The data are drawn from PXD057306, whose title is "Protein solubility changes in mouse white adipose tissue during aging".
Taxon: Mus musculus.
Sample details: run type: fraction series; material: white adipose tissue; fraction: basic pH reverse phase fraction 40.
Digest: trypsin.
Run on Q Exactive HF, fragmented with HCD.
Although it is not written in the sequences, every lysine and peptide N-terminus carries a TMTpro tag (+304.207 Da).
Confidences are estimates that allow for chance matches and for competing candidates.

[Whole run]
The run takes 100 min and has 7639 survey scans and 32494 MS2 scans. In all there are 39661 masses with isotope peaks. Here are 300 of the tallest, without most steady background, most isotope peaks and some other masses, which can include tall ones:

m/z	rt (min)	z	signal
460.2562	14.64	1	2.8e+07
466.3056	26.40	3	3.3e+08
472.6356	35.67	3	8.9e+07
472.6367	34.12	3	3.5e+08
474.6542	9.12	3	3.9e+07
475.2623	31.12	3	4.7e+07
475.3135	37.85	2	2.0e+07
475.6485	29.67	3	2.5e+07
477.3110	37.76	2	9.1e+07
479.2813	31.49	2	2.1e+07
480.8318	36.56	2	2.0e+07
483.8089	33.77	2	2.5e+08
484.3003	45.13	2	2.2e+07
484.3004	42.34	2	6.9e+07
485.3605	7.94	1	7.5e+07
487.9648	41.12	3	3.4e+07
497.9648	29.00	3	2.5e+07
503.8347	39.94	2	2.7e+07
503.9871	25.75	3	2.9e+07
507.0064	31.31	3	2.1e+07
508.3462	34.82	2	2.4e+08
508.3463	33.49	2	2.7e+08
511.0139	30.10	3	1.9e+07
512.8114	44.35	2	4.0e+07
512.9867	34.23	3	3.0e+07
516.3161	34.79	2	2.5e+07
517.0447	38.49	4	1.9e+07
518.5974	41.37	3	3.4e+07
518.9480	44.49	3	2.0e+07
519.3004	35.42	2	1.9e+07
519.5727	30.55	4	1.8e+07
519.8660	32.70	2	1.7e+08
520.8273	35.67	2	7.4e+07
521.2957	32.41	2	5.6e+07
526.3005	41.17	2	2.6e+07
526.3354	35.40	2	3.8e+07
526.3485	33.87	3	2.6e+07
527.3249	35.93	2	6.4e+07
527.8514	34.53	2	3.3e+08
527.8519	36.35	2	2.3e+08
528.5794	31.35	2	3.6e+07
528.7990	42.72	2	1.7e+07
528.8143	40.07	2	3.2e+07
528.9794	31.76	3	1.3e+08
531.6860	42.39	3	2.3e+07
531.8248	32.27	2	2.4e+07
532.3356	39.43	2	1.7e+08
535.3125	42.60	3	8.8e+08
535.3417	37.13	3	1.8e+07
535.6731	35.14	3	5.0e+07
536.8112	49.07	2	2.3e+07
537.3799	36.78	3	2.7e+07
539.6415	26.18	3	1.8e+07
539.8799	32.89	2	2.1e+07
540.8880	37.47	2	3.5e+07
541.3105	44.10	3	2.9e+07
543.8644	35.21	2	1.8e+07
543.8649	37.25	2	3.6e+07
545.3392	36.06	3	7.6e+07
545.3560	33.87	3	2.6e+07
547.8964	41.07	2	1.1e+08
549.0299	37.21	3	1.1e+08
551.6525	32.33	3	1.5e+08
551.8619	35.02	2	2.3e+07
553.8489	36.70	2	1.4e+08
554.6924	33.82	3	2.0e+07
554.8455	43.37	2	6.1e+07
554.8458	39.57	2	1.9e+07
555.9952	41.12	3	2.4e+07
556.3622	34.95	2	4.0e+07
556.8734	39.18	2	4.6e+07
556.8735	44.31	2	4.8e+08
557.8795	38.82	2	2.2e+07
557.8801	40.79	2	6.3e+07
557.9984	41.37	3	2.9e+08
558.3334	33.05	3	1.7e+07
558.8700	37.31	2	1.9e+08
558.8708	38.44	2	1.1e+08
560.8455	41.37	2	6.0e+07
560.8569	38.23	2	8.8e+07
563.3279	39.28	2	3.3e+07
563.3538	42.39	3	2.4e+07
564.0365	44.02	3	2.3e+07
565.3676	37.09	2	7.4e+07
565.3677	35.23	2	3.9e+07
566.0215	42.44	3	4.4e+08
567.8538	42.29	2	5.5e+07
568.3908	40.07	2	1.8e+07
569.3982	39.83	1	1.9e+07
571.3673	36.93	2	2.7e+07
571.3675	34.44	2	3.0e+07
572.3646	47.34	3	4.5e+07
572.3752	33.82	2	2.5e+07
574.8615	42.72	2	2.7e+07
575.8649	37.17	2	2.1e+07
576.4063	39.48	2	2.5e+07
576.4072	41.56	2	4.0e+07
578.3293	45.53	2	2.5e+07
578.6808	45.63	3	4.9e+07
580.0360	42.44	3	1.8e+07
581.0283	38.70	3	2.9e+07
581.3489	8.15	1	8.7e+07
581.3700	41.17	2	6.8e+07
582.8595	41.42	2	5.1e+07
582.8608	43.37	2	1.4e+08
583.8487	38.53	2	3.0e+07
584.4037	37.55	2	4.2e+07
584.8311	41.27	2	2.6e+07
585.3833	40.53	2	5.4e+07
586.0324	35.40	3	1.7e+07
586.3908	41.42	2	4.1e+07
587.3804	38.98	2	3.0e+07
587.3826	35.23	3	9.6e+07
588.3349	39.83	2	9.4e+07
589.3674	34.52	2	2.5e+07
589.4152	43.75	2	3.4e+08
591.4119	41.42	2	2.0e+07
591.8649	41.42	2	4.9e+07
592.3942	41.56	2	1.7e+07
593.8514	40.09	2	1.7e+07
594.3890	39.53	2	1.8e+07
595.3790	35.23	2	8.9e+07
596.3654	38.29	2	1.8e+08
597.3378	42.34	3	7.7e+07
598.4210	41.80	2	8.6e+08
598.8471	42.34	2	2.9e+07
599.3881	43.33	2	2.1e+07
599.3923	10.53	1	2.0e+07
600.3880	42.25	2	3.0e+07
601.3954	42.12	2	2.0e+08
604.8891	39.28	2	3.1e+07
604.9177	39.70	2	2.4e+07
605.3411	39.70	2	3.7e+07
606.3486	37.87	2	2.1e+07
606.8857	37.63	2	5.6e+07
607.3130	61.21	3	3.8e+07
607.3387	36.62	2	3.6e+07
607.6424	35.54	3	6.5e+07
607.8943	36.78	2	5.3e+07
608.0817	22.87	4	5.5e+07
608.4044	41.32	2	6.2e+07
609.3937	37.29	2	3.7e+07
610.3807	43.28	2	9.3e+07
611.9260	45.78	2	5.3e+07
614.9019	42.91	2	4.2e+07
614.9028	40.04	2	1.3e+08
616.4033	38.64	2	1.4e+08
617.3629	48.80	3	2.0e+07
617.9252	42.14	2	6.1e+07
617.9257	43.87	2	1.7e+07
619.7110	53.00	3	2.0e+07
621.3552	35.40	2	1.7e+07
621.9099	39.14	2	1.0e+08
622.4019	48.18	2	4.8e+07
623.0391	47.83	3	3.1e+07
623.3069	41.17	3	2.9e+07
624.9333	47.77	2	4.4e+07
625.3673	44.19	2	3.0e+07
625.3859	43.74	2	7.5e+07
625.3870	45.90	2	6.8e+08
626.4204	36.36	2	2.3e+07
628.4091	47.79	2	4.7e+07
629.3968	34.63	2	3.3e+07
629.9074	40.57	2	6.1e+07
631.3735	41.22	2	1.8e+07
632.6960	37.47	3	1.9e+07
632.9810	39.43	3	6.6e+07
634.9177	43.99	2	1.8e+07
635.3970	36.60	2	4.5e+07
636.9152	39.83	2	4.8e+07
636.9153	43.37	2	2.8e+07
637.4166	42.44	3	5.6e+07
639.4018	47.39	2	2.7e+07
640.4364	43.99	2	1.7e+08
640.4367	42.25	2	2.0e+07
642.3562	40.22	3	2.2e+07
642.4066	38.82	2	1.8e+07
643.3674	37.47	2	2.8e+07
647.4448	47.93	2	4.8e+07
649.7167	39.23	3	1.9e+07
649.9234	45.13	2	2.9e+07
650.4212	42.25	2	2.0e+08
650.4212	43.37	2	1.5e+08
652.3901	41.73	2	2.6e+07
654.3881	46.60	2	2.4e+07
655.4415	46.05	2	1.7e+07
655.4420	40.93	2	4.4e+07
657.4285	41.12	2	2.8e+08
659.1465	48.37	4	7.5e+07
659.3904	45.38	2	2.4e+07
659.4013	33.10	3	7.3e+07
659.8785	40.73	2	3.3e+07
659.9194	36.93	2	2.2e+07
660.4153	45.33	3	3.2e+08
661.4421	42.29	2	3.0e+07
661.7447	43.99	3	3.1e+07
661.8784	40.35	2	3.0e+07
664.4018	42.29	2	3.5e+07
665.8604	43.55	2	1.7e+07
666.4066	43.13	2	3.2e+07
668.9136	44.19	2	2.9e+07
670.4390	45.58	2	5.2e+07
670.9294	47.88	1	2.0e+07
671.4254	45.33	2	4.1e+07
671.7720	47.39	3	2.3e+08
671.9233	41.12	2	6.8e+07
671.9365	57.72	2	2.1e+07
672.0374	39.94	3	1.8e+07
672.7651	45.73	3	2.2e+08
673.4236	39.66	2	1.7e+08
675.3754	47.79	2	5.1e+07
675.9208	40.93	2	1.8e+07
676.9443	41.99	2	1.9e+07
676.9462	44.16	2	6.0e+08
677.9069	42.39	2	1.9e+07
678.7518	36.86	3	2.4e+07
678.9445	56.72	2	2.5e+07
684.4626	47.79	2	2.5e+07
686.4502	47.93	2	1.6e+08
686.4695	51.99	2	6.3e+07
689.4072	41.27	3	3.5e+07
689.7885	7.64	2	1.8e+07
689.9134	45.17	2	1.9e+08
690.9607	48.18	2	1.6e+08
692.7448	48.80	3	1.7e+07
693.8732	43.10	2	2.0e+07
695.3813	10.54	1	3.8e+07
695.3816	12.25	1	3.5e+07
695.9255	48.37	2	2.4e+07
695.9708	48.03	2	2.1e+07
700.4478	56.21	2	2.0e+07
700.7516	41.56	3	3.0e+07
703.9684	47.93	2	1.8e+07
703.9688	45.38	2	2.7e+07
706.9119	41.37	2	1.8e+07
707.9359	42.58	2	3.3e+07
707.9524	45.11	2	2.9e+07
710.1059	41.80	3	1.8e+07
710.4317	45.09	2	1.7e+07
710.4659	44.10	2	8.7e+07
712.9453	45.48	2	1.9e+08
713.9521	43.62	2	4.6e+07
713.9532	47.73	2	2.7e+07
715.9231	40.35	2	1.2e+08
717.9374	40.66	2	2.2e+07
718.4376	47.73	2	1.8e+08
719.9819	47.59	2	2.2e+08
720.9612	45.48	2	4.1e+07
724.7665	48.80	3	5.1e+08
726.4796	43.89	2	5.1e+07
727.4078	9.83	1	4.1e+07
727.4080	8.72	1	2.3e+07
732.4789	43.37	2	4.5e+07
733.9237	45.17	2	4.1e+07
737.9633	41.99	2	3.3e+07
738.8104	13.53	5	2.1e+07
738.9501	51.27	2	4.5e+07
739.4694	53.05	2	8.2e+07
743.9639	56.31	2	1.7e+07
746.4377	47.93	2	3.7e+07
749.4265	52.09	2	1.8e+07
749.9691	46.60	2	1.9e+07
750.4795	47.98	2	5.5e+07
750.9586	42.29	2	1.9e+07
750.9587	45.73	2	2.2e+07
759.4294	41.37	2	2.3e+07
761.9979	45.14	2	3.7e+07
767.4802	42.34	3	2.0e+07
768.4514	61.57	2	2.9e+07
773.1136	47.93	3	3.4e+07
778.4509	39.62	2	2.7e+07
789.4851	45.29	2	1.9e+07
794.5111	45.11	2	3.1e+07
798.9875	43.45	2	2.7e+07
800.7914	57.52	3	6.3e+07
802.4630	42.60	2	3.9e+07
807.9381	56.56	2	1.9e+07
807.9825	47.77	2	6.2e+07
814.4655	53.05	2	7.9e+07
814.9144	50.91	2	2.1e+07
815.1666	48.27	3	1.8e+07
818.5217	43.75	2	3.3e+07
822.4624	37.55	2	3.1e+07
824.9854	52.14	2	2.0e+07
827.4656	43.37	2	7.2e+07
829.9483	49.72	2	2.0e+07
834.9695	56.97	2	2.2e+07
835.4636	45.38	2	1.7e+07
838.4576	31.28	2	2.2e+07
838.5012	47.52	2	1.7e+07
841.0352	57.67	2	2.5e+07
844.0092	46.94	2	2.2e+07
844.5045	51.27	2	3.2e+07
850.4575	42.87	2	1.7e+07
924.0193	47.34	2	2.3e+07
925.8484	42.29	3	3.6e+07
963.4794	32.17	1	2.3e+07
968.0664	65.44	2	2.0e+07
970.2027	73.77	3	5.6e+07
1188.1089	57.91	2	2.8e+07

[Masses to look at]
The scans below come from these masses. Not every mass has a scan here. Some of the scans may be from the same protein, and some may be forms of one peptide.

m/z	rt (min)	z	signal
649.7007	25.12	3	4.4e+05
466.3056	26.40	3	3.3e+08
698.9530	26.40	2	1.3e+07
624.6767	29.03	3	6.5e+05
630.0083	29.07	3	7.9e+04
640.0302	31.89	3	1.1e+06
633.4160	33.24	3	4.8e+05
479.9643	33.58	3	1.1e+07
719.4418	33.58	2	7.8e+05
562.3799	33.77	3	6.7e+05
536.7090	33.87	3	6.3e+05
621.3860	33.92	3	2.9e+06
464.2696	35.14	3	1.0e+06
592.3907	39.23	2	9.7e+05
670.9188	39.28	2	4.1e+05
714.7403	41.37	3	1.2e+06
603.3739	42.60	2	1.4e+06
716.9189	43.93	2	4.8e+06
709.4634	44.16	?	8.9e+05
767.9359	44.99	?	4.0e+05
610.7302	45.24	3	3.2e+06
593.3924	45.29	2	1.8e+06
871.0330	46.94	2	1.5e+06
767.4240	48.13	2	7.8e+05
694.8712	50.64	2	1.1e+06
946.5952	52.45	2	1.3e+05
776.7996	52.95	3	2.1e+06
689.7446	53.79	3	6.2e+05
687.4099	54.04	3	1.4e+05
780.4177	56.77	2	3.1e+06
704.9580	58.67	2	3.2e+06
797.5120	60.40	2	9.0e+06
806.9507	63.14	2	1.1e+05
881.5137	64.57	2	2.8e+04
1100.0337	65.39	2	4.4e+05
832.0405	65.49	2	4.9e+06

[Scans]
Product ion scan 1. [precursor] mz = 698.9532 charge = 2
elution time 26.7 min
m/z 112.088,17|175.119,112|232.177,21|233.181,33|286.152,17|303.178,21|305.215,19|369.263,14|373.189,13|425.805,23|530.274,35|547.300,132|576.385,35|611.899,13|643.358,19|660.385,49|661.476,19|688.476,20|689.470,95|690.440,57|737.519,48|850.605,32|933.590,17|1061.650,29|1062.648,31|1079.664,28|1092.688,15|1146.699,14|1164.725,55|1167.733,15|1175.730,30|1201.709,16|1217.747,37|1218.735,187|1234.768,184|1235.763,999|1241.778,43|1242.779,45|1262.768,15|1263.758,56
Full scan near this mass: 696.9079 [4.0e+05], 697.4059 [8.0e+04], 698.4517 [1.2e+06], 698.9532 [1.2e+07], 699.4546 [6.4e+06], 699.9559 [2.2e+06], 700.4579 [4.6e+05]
Match: KIAAMVR
Conf.: 0.85
Annotated peaks:
ion	m/z
y5	547.300
y1	175.119
parent-NH3++	690.440
y6	660.385
b1	737.519
y5-NH3	530.274
b2	850.605
cleaved tag	305.215
y6-NH3	643.358
imm(R-NH3)	112.088
b6++	611.899

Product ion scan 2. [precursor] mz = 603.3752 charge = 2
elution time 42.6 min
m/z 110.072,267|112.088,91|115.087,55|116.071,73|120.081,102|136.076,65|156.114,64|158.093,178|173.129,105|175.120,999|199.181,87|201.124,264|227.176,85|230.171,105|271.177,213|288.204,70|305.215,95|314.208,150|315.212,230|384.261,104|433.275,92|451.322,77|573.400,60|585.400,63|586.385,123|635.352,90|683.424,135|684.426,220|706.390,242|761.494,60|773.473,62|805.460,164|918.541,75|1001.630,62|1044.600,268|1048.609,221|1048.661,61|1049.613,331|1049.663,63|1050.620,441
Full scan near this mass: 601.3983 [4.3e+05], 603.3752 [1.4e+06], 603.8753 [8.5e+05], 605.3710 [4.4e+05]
Match: QMAAVLLR
Conf.: 0.99
Annotated peaks:
ion	m/z
y1	175.120
b4	706.390
y2-NH3	271.177
y1-NH3	158.093
b5	805.460
y3-NH3	384.261
cleaved tag	305.215
b1	433.275
imm(R-NH3)	112.088
b3	635.352
b6	918.541
y2	288.204
y7	773.473

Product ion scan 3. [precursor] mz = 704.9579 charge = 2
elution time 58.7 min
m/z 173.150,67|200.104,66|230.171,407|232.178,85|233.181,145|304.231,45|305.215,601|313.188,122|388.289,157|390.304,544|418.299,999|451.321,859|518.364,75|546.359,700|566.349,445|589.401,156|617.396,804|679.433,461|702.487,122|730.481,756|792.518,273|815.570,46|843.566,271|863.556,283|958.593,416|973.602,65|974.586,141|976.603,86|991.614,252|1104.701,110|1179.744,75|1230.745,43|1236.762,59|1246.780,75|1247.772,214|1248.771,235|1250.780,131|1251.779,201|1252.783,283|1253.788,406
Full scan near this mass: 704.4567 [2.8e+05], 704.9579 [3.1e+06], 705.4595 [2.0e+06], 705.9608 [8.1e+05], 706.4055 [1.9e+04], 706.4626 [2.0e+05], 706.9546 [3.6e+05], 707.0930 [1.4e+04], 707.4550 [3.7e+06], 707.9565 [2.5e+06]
Match: IQALLDK
Conf.: 0.99
Annotated peaks:
ion	m/z
b1	418.299
y1	451.321
b3	617.396
b4	730.481
b2	546.359
cleaved tag	305.215
a1	390.304
y3	679.433
y2	566.349
b6	958.593
y5	863.556
y4	792.518
b5	843.566
y6	991.614
a3	589.401
y6-NH3	974.586
a4	702.487
internal QAL	313.188
a2	518.364
internal QA	200.104
y6-H2O	973.602
a5	815.570

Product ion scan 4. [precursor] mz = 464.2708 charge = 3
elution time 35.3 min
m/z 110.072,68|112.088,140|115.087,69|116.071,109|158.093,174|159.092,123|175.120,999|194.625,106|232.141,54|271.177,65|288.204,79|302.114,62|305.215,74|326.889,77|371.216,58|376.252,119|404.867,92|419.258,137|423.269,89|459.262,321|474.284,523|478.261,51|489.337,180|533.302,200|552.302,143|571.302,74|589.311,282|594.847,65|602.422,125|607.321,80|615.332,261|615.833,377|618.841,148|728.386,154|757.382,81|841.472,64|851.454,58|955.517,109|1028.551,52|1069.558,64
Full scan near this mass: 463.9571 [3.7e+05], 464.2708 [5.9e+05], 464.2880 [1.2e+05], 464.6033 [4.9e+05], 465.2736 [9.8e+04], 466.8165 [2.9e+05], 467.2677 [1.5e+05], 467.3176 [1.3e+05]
Match: NNLRDWLR
Conf.: 0.99
Annotated peaks:
ion	m/z
y1	175.120
y3	474.284
b5++	459.262
y4	589.311
b2	533.302
y1-NH3	158.093
y5-NH3	728.386
b6++	552.302
imm(R-NH3)	112.088
b1	419.258
imm(W)	159.092
y7-NH3	955.517
y2	288.204
cleaved tag	305.215
y4-H2O	571.302
y2-NH3	271.177
y6-NH3	841.472
internal DW	302.114
y7-NH3++	478.261

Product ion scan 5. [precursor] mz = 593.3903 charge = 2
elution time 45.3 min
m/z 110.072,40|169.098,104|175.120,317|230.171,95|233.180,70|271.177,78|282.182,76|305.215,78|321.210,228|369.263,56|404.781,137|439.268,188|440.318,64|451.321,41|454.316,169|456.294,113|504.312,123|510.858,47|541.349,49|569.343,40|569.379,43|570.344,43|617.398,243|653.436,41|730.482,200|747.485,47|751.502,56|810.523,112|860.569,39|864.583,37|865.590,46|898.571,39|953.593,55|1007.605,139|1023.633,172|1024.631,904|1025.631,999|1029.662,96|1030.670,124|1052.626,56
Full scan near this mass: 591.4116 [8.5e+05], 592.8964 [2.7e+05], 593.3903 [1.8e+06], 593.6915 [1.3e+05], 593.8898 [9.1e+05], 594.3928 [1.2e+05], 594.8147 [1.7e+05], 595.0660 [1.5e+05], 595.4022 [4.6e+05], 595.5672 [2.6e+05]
Match: AGALLPAIR
Conf.: 0.99
Annotated peaks:
ion	m/z
y1	175.120
b4	617.398
b5	730.482
y4-NH3	439.268
b3	504.312
y4	456.294
y8	810.523
y2-NH3	271.177
cleaved tag	305.215
internal LPA	282.182
y5	569.379
b7	898.571

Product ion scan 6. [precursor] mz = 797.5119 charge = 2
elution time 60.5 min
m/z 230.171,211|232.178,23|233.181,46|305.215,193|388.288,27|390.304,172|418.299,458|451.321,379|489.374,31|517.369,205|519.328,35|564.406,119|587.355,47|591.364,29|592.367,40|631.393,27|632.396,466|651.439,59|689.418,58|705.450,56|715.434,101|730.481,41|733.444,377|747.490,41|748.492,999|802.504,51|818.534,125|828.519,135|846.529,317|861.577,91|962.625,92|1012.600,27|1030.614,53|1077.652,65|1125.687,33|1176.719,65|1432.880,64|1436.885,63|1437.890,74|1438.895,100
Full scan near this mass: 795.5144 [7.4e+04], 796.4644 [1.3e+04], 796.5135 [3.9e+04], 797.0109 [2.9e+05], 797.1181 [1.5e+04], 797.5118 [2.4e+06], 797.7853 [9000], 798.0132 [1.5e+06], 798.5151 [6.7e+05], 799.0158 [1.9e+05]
Match: LVDTLPSIK
Conf.: 0.99
Annotated peaks:
ion	m/z
y4	748.492
b3	632.396
b1	418.299
y1	451.321
b4	733.444
b5	846.529
b2	517.369
cleaved tag	305.215
a1	390.304
b5-H2O	828.519
a5	818.534
y2	564.406
b4-H2O	715.434
y6	962.625
y5	861.577
y8	1176.719
y7	1077.652
y3	651.439
a4	705.450
b7	1030.614
y4-H2O	730.481
b8-H2O	1125.687
a2	489.374
b7-H2O	1012.600

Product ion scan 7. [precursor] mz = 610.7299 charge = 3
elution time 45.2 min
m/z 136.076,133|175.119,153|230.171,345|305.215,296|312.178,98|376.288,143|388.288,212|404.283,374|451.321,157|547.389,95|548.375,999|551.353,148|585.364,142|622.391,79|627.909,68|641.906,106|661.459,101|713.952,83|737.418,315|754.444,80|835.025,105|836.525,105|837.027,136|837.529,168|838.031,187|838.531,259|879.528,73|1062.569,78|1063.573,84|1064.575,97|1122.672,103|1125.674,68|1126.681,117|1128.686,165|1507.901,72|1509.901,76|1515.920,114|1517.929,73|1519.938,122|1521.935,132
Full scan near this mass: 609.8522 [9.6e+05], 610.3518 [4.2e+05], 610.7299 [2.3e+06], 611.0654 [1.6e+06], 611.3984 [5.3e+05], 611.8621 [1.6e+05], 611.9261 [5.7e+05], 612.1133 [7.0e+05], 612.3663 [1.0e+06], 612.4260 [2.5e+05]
Match: VFADKLPK
Conf.: 0.99
Annotated peaks:
ion	m/z
y2	548.375
b1	404.283
b4	737.418
cleaved tag	305.215
y1	451.321
b2	551.353
a1	376.288
b5++	585.364
b6++	641.906
y3	661.459
y4++	547.389
y7++	713.952
b3	622.391

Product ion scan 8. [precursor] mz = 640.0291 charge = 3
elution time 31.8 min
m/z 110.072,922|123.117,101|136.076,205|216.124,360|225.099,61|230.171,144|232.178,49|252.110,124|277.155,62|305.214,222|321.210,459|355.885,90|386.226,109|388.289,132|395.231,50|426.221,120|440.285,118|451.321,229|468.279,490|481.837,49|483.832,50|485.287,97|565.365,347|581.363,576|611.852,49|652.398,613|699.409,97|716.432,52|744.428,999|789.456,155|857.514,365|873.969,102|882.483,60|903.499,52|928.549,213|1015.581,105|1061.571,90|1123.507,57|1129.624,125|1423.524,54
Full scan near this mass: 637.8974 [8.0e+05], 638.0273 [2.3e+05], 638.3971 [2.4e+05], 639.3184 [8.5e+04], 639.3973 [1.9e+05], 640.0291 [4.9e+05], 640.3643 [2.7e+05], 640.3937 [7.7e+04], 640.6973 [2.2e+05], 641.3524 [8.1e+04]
Match: YLYLASNHSNK
Conf.: 0.99
Annotated peaks:
ion	m/z
b3	744.428
imm(H)	110.072
y3	652.398
b2	581.363
b1	468.279
b4	857.514
y2	565.365
y1	451.321
cleaved tag	305.214
b5	928.549
imm(Y)	136.076
y4	789.456
b7	1129.624
internal NH	252.110
a1	440.285
y4-H2O++	386.226
b6	1015.581
y7	1061.571
internal LY	277.155
internal HS	225.099
y5	903.499
a3	716.432
y4++	395.231

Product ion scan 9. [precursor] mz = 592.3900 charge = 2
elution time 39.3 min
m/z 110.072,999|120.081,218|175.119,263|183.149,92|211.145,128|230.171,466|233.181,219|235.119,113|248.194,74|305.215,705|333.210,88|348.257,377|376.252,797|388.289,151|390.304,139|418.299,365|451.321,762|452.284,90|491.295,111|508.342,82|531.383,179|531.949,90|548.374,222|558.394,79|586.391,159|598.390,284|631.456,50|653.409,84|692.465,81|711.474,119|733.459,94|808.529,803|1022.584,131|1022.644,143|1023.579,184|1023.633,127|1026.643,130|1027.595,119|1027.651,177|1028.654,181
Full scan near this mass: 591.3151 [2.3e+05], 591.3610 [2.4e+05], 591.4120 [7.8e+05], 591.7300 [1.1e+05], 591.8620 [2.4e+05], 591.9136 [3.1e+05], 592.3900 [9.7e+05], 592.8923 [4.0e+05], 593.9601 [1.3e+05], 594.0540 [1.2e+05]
Match: not identified

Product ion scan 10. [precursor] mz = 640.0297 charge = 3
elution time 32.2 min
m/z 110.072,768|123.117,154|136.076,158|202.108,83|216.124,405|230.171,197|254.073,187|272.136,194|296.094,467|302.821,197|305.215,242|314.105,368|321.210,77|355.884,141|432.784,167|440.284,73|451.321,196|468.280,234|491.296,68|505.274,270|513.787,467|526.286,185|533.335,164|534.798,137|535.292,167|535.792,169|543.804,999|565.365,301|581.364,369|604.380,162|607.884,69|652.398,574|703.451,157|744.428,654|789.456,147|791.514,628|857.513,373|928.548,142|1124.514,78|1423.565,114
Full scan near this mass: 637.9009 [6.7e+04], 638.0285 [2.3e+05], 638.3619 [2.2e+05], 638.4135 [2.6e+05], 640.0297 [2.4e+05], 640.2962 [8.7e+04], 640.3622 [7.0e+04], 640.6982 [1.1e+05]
Same precursor as scan 8 and at about the same time. Shared peaks include that scan's b2, b3, b4, b5, y1, y2, y3 and y4.
Match: YLYLASNHSNK
Conf.: 0.99
Annotated peaks:
ion	m/z
imm(H)	110.072
b3	744.428
y3	652.398
b4	857.513
b2	581.364
y2	565.365
cleaved tag	305.215
b1	468.280
y1	451.321
imm(Y)	136.076
y4	789.456
b5	928.548
a1	440.284

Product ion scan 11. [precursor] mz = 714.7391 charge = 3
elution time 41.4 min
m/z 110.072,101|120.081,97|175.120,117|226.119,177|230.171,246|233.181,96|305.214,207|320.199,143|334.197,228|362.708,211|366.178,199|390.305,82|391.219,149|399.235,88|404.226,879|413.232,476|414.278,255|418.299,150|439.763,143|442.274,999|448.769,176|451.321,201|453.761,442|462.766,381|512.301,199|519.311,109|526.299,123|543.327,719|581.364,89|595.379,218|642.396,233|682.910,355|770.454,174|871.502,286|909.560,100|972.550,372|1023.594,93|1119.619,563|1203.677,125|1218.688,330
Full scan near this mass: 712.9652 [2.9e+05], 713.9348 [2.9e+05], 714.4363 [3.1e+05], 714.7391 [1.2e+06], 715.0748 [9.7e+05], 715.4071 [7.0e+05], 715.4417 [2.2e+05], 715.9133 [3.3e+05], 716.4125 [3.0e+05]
Match: HPQGTVVFTTQVPTLGR
Conf.: 0.99
Annotated peaks:
ion	m/z
b1	442.274
b5-H2O++	404.226
y5	543.327
y10	1119.619
b5++	413.232
b6-H2O++	453.761
b6++	462.766
y9	972.550
y11	1218.688
y8	871.502
a1	414.278
y6	642.396
b3++	334.197
b4++	362.708
cleaved tag	305.214
b7++	512.301
internal PQ	226.119
y7	770.454
y5-NH3	526.299
y1	175.120
imm(H)	110.072
imm(F)	120.081
b7	1023.594

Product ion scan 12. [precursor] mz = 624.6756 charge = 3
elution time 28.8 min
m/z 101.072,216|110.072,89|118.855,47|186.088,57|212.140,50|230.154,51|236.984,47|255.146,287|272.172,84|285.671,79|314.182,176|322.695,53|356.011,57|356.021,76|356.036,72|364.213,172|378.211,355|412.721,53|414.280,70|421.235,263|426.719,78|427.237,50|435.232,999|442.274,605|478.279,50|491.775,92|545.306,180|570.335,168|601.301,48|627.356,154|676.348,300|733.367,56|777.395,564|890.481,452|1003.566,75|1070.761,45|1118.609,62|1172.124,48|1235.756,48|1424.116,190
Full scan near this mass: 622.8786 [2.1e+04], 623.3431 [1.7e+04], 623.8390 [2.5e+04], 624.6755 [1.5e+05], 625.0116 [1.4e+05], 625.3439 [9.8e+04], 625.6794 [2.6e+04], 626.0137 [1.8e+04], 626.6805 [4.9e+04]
Match: HQGQNLLTMTTAPR
Conf.: 0.99
Annotated peaks:
ion	m/z
b5++	435.232
b1	442.274
y7	777.395
y8	890.481
b4++	378.211
y6	676.348
y2-NH3	255.146
imm(Q)	101.072
y5	545.306
b3++	314.182
b2	570.335
b3	627.356
b6++	491.775
imm(H)	110.072
y2	272.172
b2++	285.671
b5-NH3++	426.719
y9	1003.566
a1	414.280
internal QG	186.088

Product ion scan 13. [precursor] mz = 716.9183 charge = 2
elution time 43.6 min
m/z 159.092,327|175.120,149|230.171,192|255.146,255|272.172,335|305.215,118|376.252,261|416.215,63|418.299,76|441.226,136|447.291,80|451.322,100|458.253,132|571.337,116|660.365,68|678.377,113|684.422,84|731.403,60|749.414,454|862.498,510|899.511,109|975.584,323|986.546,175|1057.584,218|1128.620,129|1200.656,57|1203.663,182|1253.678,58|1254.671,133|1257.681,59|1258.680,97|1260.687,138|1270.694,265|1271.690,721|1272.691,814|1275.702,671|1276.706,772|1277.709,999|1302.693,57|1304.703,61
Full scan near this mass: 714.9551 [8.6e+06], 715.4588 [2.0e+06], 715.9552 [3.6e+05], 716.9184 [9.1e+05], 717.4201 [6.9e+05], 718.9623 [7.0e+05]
Match: AASGSALLWPR
Conf.: 0.99
Annotated peaks:
ion	m/z
b7	862.498
b6	749.414
y2	272.172
imm(W)	159.092
b8	975.584
b1	376.252
y2-NH3	255.146
y10	1057.584
y9	986.546
y1	175.120
y3-NH3	441.226
y3	458.253
cleaved tag	305.215
y4	571.337
b5	678.377
y8	899.511
y5	684.422
b2	447.291
b5-H2O	660.365
b6-H2O	731.403

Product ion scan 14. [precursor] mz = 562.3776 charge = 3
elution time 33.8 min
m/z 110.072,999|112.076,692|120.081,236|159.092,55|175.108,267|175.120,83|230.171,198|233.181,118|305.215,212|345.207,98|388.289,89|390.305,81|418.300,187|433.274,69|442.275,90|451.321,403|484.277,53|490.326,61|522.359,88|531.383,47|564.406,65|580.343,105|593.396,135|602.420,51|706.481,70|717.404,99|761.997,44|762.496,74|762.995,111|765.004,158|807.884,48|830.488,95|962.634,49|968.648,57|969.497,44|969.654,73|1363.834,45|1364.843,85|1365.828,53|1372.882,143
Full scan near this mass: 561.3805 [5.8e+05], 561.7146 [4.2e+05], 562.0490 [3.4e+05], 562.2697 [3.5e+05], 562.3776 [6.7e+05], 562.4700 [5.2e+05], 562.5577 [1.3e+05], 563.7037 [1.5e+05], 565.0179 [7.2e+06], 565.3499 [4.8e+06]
Match: IKEIAAK
Conf.: 0.75
Not ruled out: LKEIAAK (0.20)
Annotated peaks (top candidate):
ion	m/z
y1	451.321
cleaved tag	305.215
b1	418.300
y3	593.396
y2	522.359
a1	390.305
y4	706.481
b3++	490.326

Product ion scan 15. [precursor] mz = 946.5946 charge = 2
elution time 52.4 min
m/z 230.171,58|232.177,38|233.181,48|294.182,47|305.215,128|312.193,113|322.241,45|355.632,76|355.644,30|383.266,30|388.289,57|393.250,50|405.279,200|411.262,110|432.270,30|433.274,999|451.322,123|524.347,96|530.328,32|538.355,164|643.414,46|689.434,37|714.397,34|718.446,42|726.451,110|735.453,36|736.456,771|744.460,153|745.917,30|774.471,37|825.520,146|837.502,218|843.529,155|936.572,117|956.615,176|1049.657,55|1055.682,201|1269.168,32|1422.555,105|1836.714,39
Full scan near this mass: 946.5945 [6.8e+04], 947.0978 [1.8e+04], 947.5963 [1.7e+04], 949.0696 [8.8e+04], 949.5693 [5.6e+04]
Match: QPLTVIVTPTSK
Conf.: 0.99
Annotated peaks:
ion	m/z
b1	433.274
y4	736.456
y5	837.502
b7	1055.682
a1	405.279
b6	956.615
y2	538.355
b5	843.529
b4	744.460
b5-H2O	825.520
cleaved tag	305.215
y1	451.322
y6	936.572
internal PLT	312.193
b4-H2O	726.451
internal PLTV	411.262
internal PLTVI	524.347
y7	1049.657
internal PLT-H2O	294.182
b3	643.414
y4-H2O	718.446
b2	530.328

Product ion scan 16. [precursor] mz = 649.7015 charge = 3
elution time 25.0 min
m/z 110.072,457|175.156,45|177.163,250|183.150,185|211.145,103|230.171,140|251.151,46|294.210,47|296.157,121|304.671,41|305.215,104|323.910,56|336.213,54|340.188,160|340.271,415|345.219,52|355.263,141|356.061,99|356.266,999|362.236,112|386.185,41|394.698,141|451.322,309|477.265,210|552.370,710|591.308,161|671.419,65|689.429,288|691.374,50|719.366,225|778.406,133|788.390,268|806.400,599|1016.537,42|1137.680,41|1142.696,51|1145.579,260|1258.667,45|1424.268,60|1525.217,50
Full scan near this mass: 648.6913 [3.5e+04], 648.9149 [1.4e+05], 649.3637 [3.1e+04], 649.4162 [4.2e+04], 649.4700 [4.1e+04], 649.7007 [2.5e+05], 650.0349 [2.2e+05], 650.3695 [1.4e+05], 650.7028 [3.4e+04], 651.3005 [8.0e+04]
Match: GDNQSPIELHTK
Conf.: 0.99
Annotated peaks:
ion	m/z
y2	552.370
b5	806.400
imm(H)	110.072
y1	451.322
y3	689.429
b5-H2O	788.390
b8	1145.579
b4	719.366
b2	477.265
internal PI-CO	183.150
b3	591.308
internal PIE	340.188
a5	778.406
b1	362.236
cleaved tag	305.215
internal PI	211.145
y3-H2O	671.419
y3-H2O++	336.213
y3++	345.219
a4	691.374
internal LH	251.151
b9	1258.667
b7	1016.537

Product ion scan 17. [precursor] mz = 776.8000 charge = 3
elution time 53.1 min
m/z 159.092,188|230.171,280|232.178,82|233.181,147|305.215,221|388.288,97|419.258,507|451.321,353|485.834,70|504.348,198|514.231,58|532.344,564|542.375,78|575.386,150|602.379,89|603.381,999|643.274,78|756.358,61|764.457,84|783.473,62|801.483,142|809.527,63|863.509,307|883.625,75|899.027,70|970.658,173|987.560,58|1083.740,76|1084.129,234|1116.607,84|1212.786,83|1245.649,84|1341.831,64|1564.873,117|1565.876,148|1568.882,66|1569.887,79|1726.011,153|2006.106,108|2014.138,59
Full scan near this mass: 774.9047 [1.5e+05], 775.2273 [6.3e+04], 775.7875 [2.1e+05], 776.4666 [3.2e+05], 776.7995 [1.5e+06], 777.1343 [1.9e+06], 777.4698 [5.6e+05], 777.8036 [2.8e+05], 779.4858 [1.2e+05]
Match: NLAPTWEELSKK
Conf.: 0.99
Annotated peaks:
ion	m/z
b3	603.381
b2	532.344
b1	419.258
y1	451.321
y9++	863.509
cleaved tag	305.215
a2	504.348
imm(W)	159.092
y3	970.658
y9	1726.011
a3	575.386
b5	801.483
y7++	764.457
b8	1245.649
b7	1116.607
y5	1212.786
y4++	542.375
internal PTWEE	643.274
y4	1083.740
y2	883.625
y3++	485.834
y10++	899.027
y6	1341.831
b5-H2O	783.473
internal PTWEEL	756.358
internal PTWE	514.231
b6	987.560

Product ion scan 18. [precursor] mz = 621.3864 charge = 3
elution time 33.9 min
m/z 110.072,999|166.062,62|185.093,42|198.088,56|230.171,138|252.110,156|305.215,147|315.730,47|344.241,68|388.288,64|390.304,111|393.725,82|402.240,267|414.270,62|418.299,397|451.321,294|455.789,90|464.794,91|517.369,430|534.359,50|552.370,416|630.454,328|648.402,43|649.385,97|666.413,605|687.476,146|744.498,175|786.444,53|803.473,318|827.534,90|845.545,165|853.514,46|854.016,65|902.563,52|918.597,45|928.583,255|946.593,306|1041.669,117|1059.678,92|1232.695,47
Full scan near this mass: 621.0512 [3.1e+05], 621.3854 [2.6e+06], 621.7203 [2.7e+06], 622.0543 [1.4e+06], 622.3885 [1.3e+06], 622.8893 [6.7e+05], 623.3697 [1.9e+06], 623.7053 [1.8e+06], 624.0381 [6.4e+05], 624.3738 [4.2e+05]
Match: IVLGGTTIHNTK
Conf.: 0.99
Annotated peaks:
ion	m/z
imm(H)	110.072
y3	666.413
b2	517.369
y2	552.370
b1	418.299
b3	630.454
y4	803.473
b7	946.593
y1	451.321
y4++	402.240
b7-H2O	928.583
b5	744.498
b6	845.545
internal HN	252.110
cleaved tag	305.215
b4	687.476
b8-H2O	1041.669
a1	390.304
y3-NH3	649.385
b8	1059.678
b6-H2O	827.534
y4-NH3++	393.725
y4-NH3	786.444
y2-H2O	534.359
y9	1232.695
a7	918.597
y3-H2O	648.402

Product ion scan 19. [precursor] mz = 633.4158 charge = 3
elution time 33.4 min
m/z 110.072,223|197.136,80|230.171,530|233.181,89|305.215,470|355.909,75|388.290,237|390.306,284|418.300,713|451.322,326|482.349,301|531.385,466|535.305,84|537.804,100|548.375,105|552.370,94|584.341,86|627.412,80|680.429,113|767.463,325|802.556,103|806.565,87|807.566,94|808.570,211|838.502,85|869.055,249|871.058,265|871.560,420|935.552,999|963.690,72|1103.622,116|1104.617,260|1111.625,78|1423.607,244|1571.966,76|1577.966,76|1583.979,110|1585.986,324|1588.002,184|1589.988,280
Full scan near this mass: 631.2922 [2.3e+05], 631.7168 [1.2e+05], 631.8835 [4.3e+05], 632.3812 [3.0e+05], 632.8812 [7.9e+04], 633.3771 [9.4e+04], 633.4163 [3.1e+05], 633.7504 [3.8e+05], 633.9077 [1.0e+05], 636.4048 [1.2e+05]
Match: LLKPASAGTK
Conf.: 0.99
Annotated peaks:
ion	m/z
y7	935.552
b1	418.300
cleaved tag	305.215
b2	531.385
y1	451.322
y5	767.463
b3++	482.349
a1	390.306
y4	680.429
y2	552.370
y6	838.502
parent-H2O+++	627.412
b3	963.690

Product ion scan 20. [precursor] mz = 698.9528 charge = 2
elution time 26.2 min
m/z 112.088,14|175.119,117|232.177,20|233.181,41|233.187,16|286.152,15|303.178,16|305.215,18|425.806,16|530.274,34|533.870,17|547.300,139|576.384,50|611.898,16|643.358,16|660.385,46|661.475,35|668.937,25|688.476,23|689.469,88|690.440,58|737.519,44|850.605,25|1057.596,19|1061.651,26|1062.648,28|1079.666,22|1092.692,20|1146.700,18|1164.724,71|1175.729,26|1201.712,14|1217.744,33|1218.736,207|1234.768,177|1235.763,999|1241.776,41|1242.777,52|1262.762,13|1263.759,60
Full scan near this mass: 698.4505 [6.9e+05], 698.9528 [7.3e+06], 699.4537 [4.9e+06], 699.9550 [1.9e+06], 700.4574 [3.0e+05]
Same precursor as scan 1. The peaks in common include that scan's b1, b2, b6++, y1, y5 and y6.
Match: KIAAMVR
Conf.: 0.85
Annotated peaks:
ion	m/z
y5	547.300
y1	175.119
parent-NH3++	690.440
y6	660.385
b1	737.519
y5-NH3	530.274
b2	850.605
cleaved tag	305.215
b6++	611.898
y6-NH3	643.358
imm(R-NH3)	112.088

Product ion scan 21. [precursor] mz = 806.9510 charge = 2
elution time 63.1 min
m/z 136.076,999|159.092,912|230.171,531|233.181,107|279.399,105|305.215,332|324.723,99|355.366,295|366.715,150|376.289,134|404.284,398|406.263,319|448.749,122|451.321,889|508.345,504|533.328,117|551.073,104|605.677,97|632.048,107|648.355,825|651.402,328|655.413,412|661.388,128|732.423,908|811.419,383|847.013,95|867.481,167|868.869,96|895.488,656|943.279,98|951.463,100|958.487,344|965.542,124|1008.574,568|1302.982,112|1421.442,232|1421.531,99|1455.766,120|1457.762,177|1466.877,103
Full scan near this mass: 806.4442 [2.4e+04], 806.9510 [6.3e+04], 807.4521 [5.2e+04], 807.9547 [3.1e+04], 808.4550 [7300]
Match: VEDYFFGK
Conf.: 0.99
Annotated peaks:
ion	m/z
imm(Y)	136.076
y1	451.321
b3	648.355
y2	508.345
y3	655.413
b1	404.284
b4	811.419
b5	958.487
cleaved tag	305.215
a1	376.289
y5	965.542
b2	533.328

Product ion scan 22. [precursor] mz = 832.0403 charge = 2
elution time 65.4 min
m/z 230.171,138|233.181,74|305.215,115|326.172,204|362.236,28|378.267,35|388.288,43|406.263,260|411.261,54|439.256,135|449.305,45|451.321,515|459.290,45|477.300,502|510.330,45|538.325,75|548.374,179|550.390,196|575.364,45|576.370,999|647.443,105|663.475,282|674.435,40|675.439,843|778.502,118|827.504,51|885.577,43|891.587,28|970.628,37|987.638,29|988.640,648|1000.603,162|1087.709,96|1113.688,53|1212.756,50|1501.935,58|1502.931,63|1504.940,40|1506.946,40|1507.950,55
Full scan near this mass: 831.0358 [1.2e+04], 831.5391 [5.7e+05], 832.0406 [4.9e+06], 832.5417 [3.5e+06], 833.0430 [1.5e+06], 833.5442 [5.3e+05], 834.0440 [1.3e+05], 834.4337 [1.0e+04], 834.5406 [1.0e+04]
Match: TRIPDLIVK
Conf.: 0.30
Not ruled out: TRPIDLIVK (0.10)
Annotated peaks (top candidate):
ion	m/z
b3	675.439
y6	988.640
y1	451.321
y3	663.475
b1	406.263
internal IPD	326.172
y2	550.390
b6	1000.603
internal IPDL	439.256
cleaved tag	305.215
internal PDLIV	538.325
b7	1113.688
b8	1212.756
y6-H2O	970.628
a1	378.267
y5	891.587

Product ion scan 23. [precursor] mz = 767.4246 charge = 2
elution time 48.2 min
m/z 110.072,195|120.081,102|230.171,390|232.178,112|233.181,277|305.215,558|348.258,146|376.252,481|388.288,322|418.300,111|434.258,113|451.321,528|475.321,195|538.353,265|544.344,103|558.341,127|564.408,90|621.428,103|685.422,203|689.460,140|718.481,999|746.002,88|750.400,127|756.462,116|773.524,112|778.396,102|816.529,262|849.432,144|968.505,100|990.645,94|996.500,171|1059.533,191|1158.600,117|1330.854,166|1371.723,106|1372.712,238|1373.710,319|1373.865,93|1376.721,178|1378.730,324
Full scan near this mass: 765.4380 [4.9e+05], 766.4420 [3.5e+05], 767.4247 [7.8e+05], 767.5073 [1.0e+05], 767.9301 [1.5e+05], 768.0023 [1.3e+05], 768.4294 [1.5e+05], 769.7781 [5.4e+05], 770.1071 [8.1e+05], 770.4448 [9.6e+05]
Match: ESEQAFSK
Conf.: 0.80
Annotated peaks:
ion	m/z
cleaved tag	305.215
y1	451.321
y2	538.353
y3	685.422
b6	996.500
b5	849.432
a4	750.400
y4	756.462
b1	434.258
imm(F)	120.081
b4	778.396
a6	968.505

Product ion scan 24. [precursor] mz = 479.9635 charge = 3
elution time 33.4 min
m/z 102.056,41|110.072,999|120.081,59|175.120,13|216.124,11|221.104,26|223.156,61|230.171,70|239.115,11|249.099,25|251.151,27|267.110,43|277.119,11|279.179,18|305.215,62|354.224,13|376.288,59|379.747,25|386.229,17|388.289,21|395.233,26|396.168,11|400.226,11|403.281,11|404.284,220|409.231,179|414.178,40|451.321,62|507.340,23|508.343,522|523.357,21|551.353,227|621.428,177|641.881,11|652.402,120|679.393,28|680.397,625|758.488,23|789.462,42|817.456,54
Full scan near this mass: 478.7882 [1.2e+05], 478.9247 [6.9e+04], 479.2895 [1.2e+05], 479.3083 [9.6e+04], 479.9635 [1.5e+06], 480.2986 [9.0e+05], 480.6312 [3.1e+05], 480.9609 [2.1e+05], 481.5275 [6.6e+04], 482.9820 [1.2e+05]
Match: VFEHIGK
Conf.: 0.99
Annotated peaks:
ion	m/z
imm(H)	110.072
b3	680.397
y2	508.343
b2	551.353
b1	404.284
b4++	409.231
y3	621.428
a3	652.402
cleaved tag	305.215
y1	451.321
internal HI-CO	223.156
a1	376.288
imm(F)	120.081
b4	817.456
internal EH	267.110
a4	789.462
imm(E)	102.056
internal FEH	414.178
internal HI	251.151
y4++	379.747
internal EH-H2O	249.099
y4	758.488
a2	523.357
internal FE	277.119
internal EH-CO	239.115
internal FEH-H2O	396.168
b4-H2O++	400.226

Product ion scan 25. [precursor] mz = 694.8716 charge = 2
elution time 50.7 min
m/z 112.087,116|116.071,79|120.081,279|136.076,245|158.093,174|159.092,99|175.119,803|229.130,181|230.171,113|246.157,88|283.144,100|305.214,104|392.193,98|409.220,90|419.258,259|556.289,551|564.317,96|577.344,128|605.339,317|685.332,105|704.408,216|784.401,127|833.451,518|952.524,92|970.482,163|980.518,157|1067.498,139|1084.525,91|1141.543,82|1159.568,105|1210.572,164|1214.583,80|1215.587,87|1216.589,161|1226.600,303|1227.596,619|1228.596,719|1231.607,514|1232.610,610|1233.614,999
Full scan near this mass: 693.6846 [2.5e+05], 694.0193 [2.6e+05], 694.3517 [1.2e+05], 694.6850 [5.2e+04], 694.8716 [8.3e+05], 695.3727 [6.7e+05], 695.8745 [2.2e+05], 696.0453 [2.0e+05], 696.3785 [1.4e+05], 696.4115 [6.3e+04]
Match: NWVEFYAR
Conf.: 0.99
Annotated peaks:
ion	m/z
y1	175.119
y4	556.289
b4	833.451
b2	605.339
imm(F)	120.081
b1	419.258
imm(Y)	136.076
b3	704.408
y2-NH3	229.130
y1-NH3	158.093
y7	970.482
b5	980.518
a2	577.344
y6	784.401
imm(R-NH3)	112.087
y5	685.332
cleaved tag	305.214
imm(W)	159.092
y3-NH3	392.193
a5	952.524
y3	409.220
y2	246.157

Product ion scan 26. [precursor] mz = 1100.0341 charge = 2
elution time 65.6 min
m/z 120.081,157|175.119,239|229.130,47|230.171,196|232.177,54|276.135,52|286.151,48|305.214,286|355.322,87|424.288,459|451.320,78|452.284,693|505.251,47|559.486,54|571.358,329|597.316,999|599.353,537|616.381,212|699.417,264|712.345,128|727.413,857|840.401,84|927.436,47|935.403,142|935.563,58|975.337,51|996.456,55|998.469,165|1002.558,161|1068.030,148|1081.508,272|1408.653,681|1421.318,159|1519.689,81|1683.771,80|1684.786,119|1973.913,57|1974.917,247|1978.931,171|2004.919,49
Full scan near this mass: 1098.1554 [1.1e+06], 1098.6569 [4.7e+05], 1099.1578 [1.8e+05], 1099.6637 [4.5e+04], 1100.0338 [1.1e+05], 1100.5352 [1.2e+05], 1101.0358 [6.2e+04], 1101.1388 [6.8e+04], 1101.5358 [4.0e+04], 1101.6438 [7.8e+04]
Match: FFQPTEM[Oxidation]ASQDFFQR
Conf.: 0.99
Annotated peaks:
ion	m/z
y4	597.316
b3	727.413
b1	452.284
y12-CH4SO	1408.653
b2	599.353
a1	424.288
a2	571.358
cleaved tag	305.214
y9-CH4SO	1081.508
a3	699.417
y1	175.119
y8	998.469
imm(F)	120.081
parent-CH4SO++	1068.030
y5	712.345
y14-CH4SO iso1	1684.786
y6	840.401
y14-CH4SO	1683.771
internal FQ	276.135
y2-NH3	286.151
y7	927.436

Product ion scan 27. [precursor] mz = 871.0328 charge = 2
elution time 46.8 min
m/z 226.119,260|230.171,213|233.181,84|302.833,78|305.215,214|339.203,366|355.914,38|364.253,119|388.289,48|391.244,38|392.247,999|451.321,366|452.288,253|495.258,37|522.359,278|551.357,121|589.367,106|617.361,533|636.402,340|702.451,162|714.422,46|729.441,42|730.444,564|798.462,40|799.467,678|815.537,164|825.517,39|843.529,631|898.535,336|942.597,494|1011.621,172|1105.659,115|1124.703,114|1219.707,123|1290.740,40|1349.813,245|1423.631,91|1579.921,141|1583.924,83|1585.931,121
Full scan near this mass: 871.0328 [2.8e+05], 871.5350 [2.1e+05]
Match: SPQLLVYNAK
Conf.: 0.99
Annotated peaks:
ion	m/z
b1	392.247
y4	799.467
b5	843.529
b4	730.444
b3	617.361
b6	942.597
internal PQL	339.203
y1	451.321
y3	636.402
y5	898.535
y2	522.359
internal PQ	226.119
internal PQLL	452.288
y9	1349.813
cleaved tag	305.215
y6	1011.621
a5	815.537
a4	702.451
b8	1219.707
internal PQLLV	551.357
a1	364.253
b7	1105.659
y7	1124.703
a3	589.367
internal PQLLVY	714.422
b9	1290.740
b5-H2O	825.517

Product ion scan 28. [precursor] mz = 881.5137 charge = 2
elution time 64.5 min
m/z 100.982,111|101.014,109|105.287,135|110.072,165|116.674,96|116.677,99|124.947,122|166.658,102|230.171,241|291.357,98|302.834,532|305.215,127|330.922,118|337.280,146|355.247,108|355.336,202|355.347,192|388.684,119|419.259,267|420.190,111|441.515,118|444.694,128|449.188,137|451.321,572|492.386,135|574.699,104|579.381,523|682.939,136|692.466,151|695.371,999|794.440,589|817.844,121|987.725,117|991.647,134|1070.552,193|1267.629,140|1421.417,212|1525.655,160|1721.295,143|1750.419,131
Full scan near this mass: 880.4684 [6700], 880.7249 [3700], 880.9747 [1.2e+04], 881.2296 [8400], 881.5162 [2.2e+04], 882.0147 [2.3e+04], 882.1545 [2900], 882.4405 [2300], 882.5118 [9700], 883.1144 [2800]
Match: NFEVFEIGAK
Conf.: 0.70
Annotated peaks:
ion	m/z
b3	695.371
b4	794.440
y1	451.321
y3	579.381
b1	419.259
b6	1070.552
y4	692.466
cleaved tag	305.215

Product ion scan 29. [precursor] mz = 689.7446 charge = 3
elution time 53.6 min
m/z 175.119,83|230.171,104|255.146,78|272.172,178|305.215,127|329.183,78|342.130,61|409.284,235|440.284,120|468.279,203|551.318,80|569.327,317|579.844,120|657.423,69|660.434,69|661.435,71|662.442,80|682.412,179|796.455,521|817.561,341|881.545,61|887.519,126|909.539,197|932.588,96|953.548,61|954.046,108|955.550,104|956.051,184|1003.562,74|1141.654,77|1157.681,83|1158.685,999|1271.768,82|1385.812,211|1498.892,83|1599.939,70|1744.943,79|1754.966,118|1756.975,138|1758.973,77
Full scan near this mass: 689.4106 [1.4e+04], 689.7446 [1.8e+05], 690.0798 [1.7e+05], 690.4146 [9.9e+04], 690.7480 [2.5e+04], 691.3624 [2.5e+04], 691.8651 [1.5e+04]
Match: YTINIPEDLKPR
Conf.: 0.99
Annotated peaks:
ion	m/z
y7	1158.685
b4	796.455
y4	817.561
b2	569.327
y4++	409.284
y9	1385.812
b1	468.279
b5	909.539
b3	682.412
y2	272.172
cleaved tag	305.215
internal PEDLK	887.519
y7++	579.844
a1	440.284
y5	932.588
y10	1498.892
y1	175.119
y8	1271.768
b2-H2O	551.318
y2-NH3	255.146
internal TIN	329.183
y7-NH3	1141.654
y11	1599.939
internal PED	342.130
a5	881.545

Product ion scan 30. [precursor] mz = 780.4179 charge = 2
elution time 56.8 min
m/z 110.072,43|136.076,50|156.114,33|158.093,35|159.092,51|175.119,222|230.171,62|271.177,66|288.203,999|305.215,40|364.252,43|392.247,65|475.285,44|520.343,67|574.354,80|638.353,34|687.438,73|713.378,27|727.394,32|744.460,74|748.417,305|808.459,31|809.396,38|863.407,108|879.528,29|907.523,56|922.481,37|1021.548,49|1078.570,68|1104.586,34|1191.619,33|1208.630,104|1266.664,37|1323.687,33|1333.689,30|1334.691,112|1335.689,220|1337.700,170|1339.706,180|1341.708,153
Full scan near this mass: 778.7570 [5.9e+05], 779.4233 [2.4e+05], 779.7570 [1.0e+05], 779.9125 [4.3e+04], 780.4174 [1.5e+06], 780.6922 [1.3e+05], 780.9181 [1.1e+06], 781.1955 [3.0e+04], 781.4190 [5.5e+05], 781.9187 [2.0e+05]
Match: SM[Oxidation]VLGYWDIR
Conf.: 0.99
Annotated peaks:
ion	m/z
y2	288.203
parent-CH4SO++	748.417
y1	175.119
b8-CH4SO	1208.630
b3-CH4SO	574.354
b5-CH4SO	744.460
b4-CH4SO	687.438
y2-NH3	271.177
b1	392.247
b6-CH4SO	907.523
imm(W)	159.092
imm(Y)	136.076
y8	1021.548
b2-CH4SO	475.285
a1	364.252
cleaved tag	305.215
y6	809.396
y7	922.481
y1-NH3	158.093
b3	638.353
y9-CH4SO	1104.586
b5	808.459

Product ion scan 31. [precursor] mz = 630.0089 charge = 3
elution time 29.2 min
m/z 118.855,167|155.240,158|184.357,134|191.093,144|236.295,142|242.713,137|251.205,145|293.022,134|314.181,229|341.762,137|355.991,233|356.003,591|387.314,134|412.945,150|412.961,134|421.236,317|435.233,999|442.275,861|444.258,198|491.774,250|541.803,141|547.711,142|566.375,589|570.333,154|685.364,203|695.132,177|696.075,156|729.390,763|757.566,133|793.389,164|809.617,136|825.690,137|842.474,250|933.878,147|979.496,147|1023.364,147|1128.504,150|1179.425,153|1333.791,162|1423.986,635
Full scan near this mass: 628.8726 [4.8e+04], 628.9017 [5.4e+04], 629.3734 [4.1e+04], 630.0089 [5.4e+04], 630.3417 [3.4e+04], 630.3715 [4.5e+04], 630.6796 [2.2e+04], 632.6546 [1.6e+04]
Compared with scan 12, the neutral mass is about 16.00 Da heavier. The peaks in common include scan 12's b1, b2, b3++, b5++ and b6++. Shifted by that mass: that scan's y7 to 793.389.
Match: HQGQNLLTM[Oxidation]TTAPR
Conf.: 0.99
Annotated peaks:
ion	m/z
b5++	435.233
b1	442.275
y7-CH4SO	729.390
y8-CH4SO	842.474
b6++	491.774
b3++	314.181
y4	444.258
y7	793.389
b2	570.333

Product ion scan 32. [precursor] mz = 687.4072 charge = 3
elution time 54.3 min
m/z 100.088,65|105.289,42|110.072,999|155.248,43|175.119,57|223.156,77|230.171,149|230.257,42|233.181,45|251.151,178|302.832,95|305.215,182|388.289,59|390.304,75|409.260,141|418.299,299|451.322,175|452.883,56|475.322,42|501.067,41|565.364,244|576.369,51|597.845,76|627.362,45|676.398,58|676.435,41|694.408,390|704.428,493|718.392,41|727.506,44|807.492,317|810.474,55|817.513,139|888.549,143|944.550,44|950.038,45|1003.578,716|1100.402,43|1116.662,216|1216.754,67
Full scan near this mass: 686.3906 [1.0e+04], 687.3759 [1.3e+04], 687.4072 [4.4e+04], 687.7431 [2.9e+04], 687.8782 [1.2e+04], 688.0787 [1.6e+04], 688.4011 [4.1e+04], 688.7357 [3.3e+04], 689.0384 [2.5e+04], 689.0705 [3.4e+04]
Match: LGTQLADLHLENK
Conf.: 0.99
Annotated peaks:
ion	m/z
imm(H)	110.072
b7	1003.578
b4	704.428
y3	694.408
y4	807.492
b1	418.299
y2	565.364
b8	1116.662
cleaved tag	305.215
internal LH	251.151
y1	451.322
b6	888.549
b5	817.513
internal LH-CO	223.156
a1	390.304
y3-H2O	676.398
b3	576.369
b9++	627.362
y5	944.550
b2	475.322
a4	676.435

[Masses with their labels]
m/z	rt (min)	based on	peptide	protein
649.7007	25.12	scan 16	GDNQSPIELHTK	Ca3
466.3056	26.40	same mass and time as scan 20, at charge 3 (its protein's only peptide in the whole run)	KIAAMVR	Dnah11 (rests on one peptide)
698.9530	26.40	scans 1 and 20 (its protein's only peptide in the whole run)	KIAAMVR	Dnah11 (rests on one peptide)
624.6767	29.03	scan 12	HQGQNLLTMTTAPR	Aoc3
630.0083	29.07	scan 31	HQGQNLLTM[Oxidation]TTAPR	Aoc3
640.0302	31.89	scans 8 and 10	YLYLASNHSNK	Aoc3
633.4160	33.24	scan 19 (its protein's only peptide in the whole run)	LLKPASAGTK	Afg2a (rests on one peptide)
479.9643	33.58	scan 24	VFEHIGK	Cat
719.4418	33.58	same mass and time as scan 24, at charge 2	VFEHIGK	Cat
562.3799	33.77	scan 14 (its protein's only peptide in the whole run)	IKEIAAK (I or L uncertain)	Akr1b7 (or a close relative) (rests on one peptide)
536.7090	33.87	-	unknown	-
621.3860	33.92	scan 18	IVLGGTTIHNTK	Vps45
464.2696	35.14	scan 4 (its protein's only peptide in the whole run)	NNLRDWLR	Rpl22 (or a close relative) (rests on one peptide)
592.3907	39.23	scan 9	unknown	-
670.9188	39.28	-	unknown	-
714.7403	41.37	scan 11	HPQGTVVFTTQVPTLGR	Lama5
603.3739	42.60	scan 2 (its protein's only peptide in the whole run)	QMAAVLLR	Ipo5 (rests on one peptide)
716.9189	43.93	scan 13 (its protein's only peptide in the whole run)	AASGSALLWPR	Iah1 (rests on one peptide)
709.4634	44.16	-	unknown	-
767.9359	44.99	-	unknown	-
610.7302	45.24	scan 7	VFADKLPK	Acox1
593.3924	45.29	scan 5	AGALLPAIR	Lama5
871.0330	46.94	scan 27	SPQLLVYNAK	Igk
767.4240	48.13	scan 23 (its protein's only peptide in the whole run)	ESEQAFSK (uncertain)	Ccser2, if the peptide is right (rests on one peptide)
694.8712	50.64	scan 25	NWVEFYAR	Fn3krp
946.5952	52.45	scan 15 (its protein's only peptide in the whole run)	QPLTVIVTPTSK	Itch (rests on one peptide)
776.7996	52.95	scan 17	NLAPTWEELSKK	Txndc5
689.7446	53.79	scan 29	YTINIPEDLKPR	Aco1
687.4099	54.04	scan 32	LGTQLADLHLENK	Fn3krp
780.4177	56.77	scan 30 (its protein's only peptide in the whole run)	SM[Oxidation]VLGYWDIR	Gstm5 (rests on one peptide)
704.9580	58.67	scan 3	IQALLDK	Cat
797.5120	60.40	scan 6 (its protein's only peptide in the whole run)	LVDTLPSIK	Ca5b (rests on one peptide)
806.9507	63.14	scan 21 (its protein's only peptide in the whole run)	VEDYFFGK	Erap1 (rests on one peptide)
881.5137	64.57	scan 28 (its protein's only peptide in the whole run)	NFEVFEIGAK (uncertain)	Zp3r, if the peptide is right (rests on one peptide)
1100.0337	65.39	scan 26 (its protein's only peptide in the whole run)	FFQPTEM[Oxidation]ASQDFFQR	Ap2a2 (rests on one peptide)
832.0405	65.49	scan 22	TRIPDLIVK (only a guess)	-

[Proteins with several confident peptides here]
- Scans 3 and 24: 2 peptides of Catalase (Cat, P24270). These scans cover residues 99-105 and 493-499 of its 527 residues.
- Scans 5 and 11: 2 peptides of Laminin subunit alpha-5 (Lama5, Q61001). These scans cover residues 1287-1303 and 2183-2191 of its 3718 residues.
- Scans 8, 10, 12 and 31: 2 peptides of Amine oxidase [copper-containing] 3 (Aoc3, O70423). These scans cover residues 203-216 and 586-596 of its 765 residues.
- Scans 25 and 32: 2 peptides of Ketosamine-3-kinase (Fn3krp, Q8K274). These scans cover residues 103-115 and 163-170 of its 309 residues.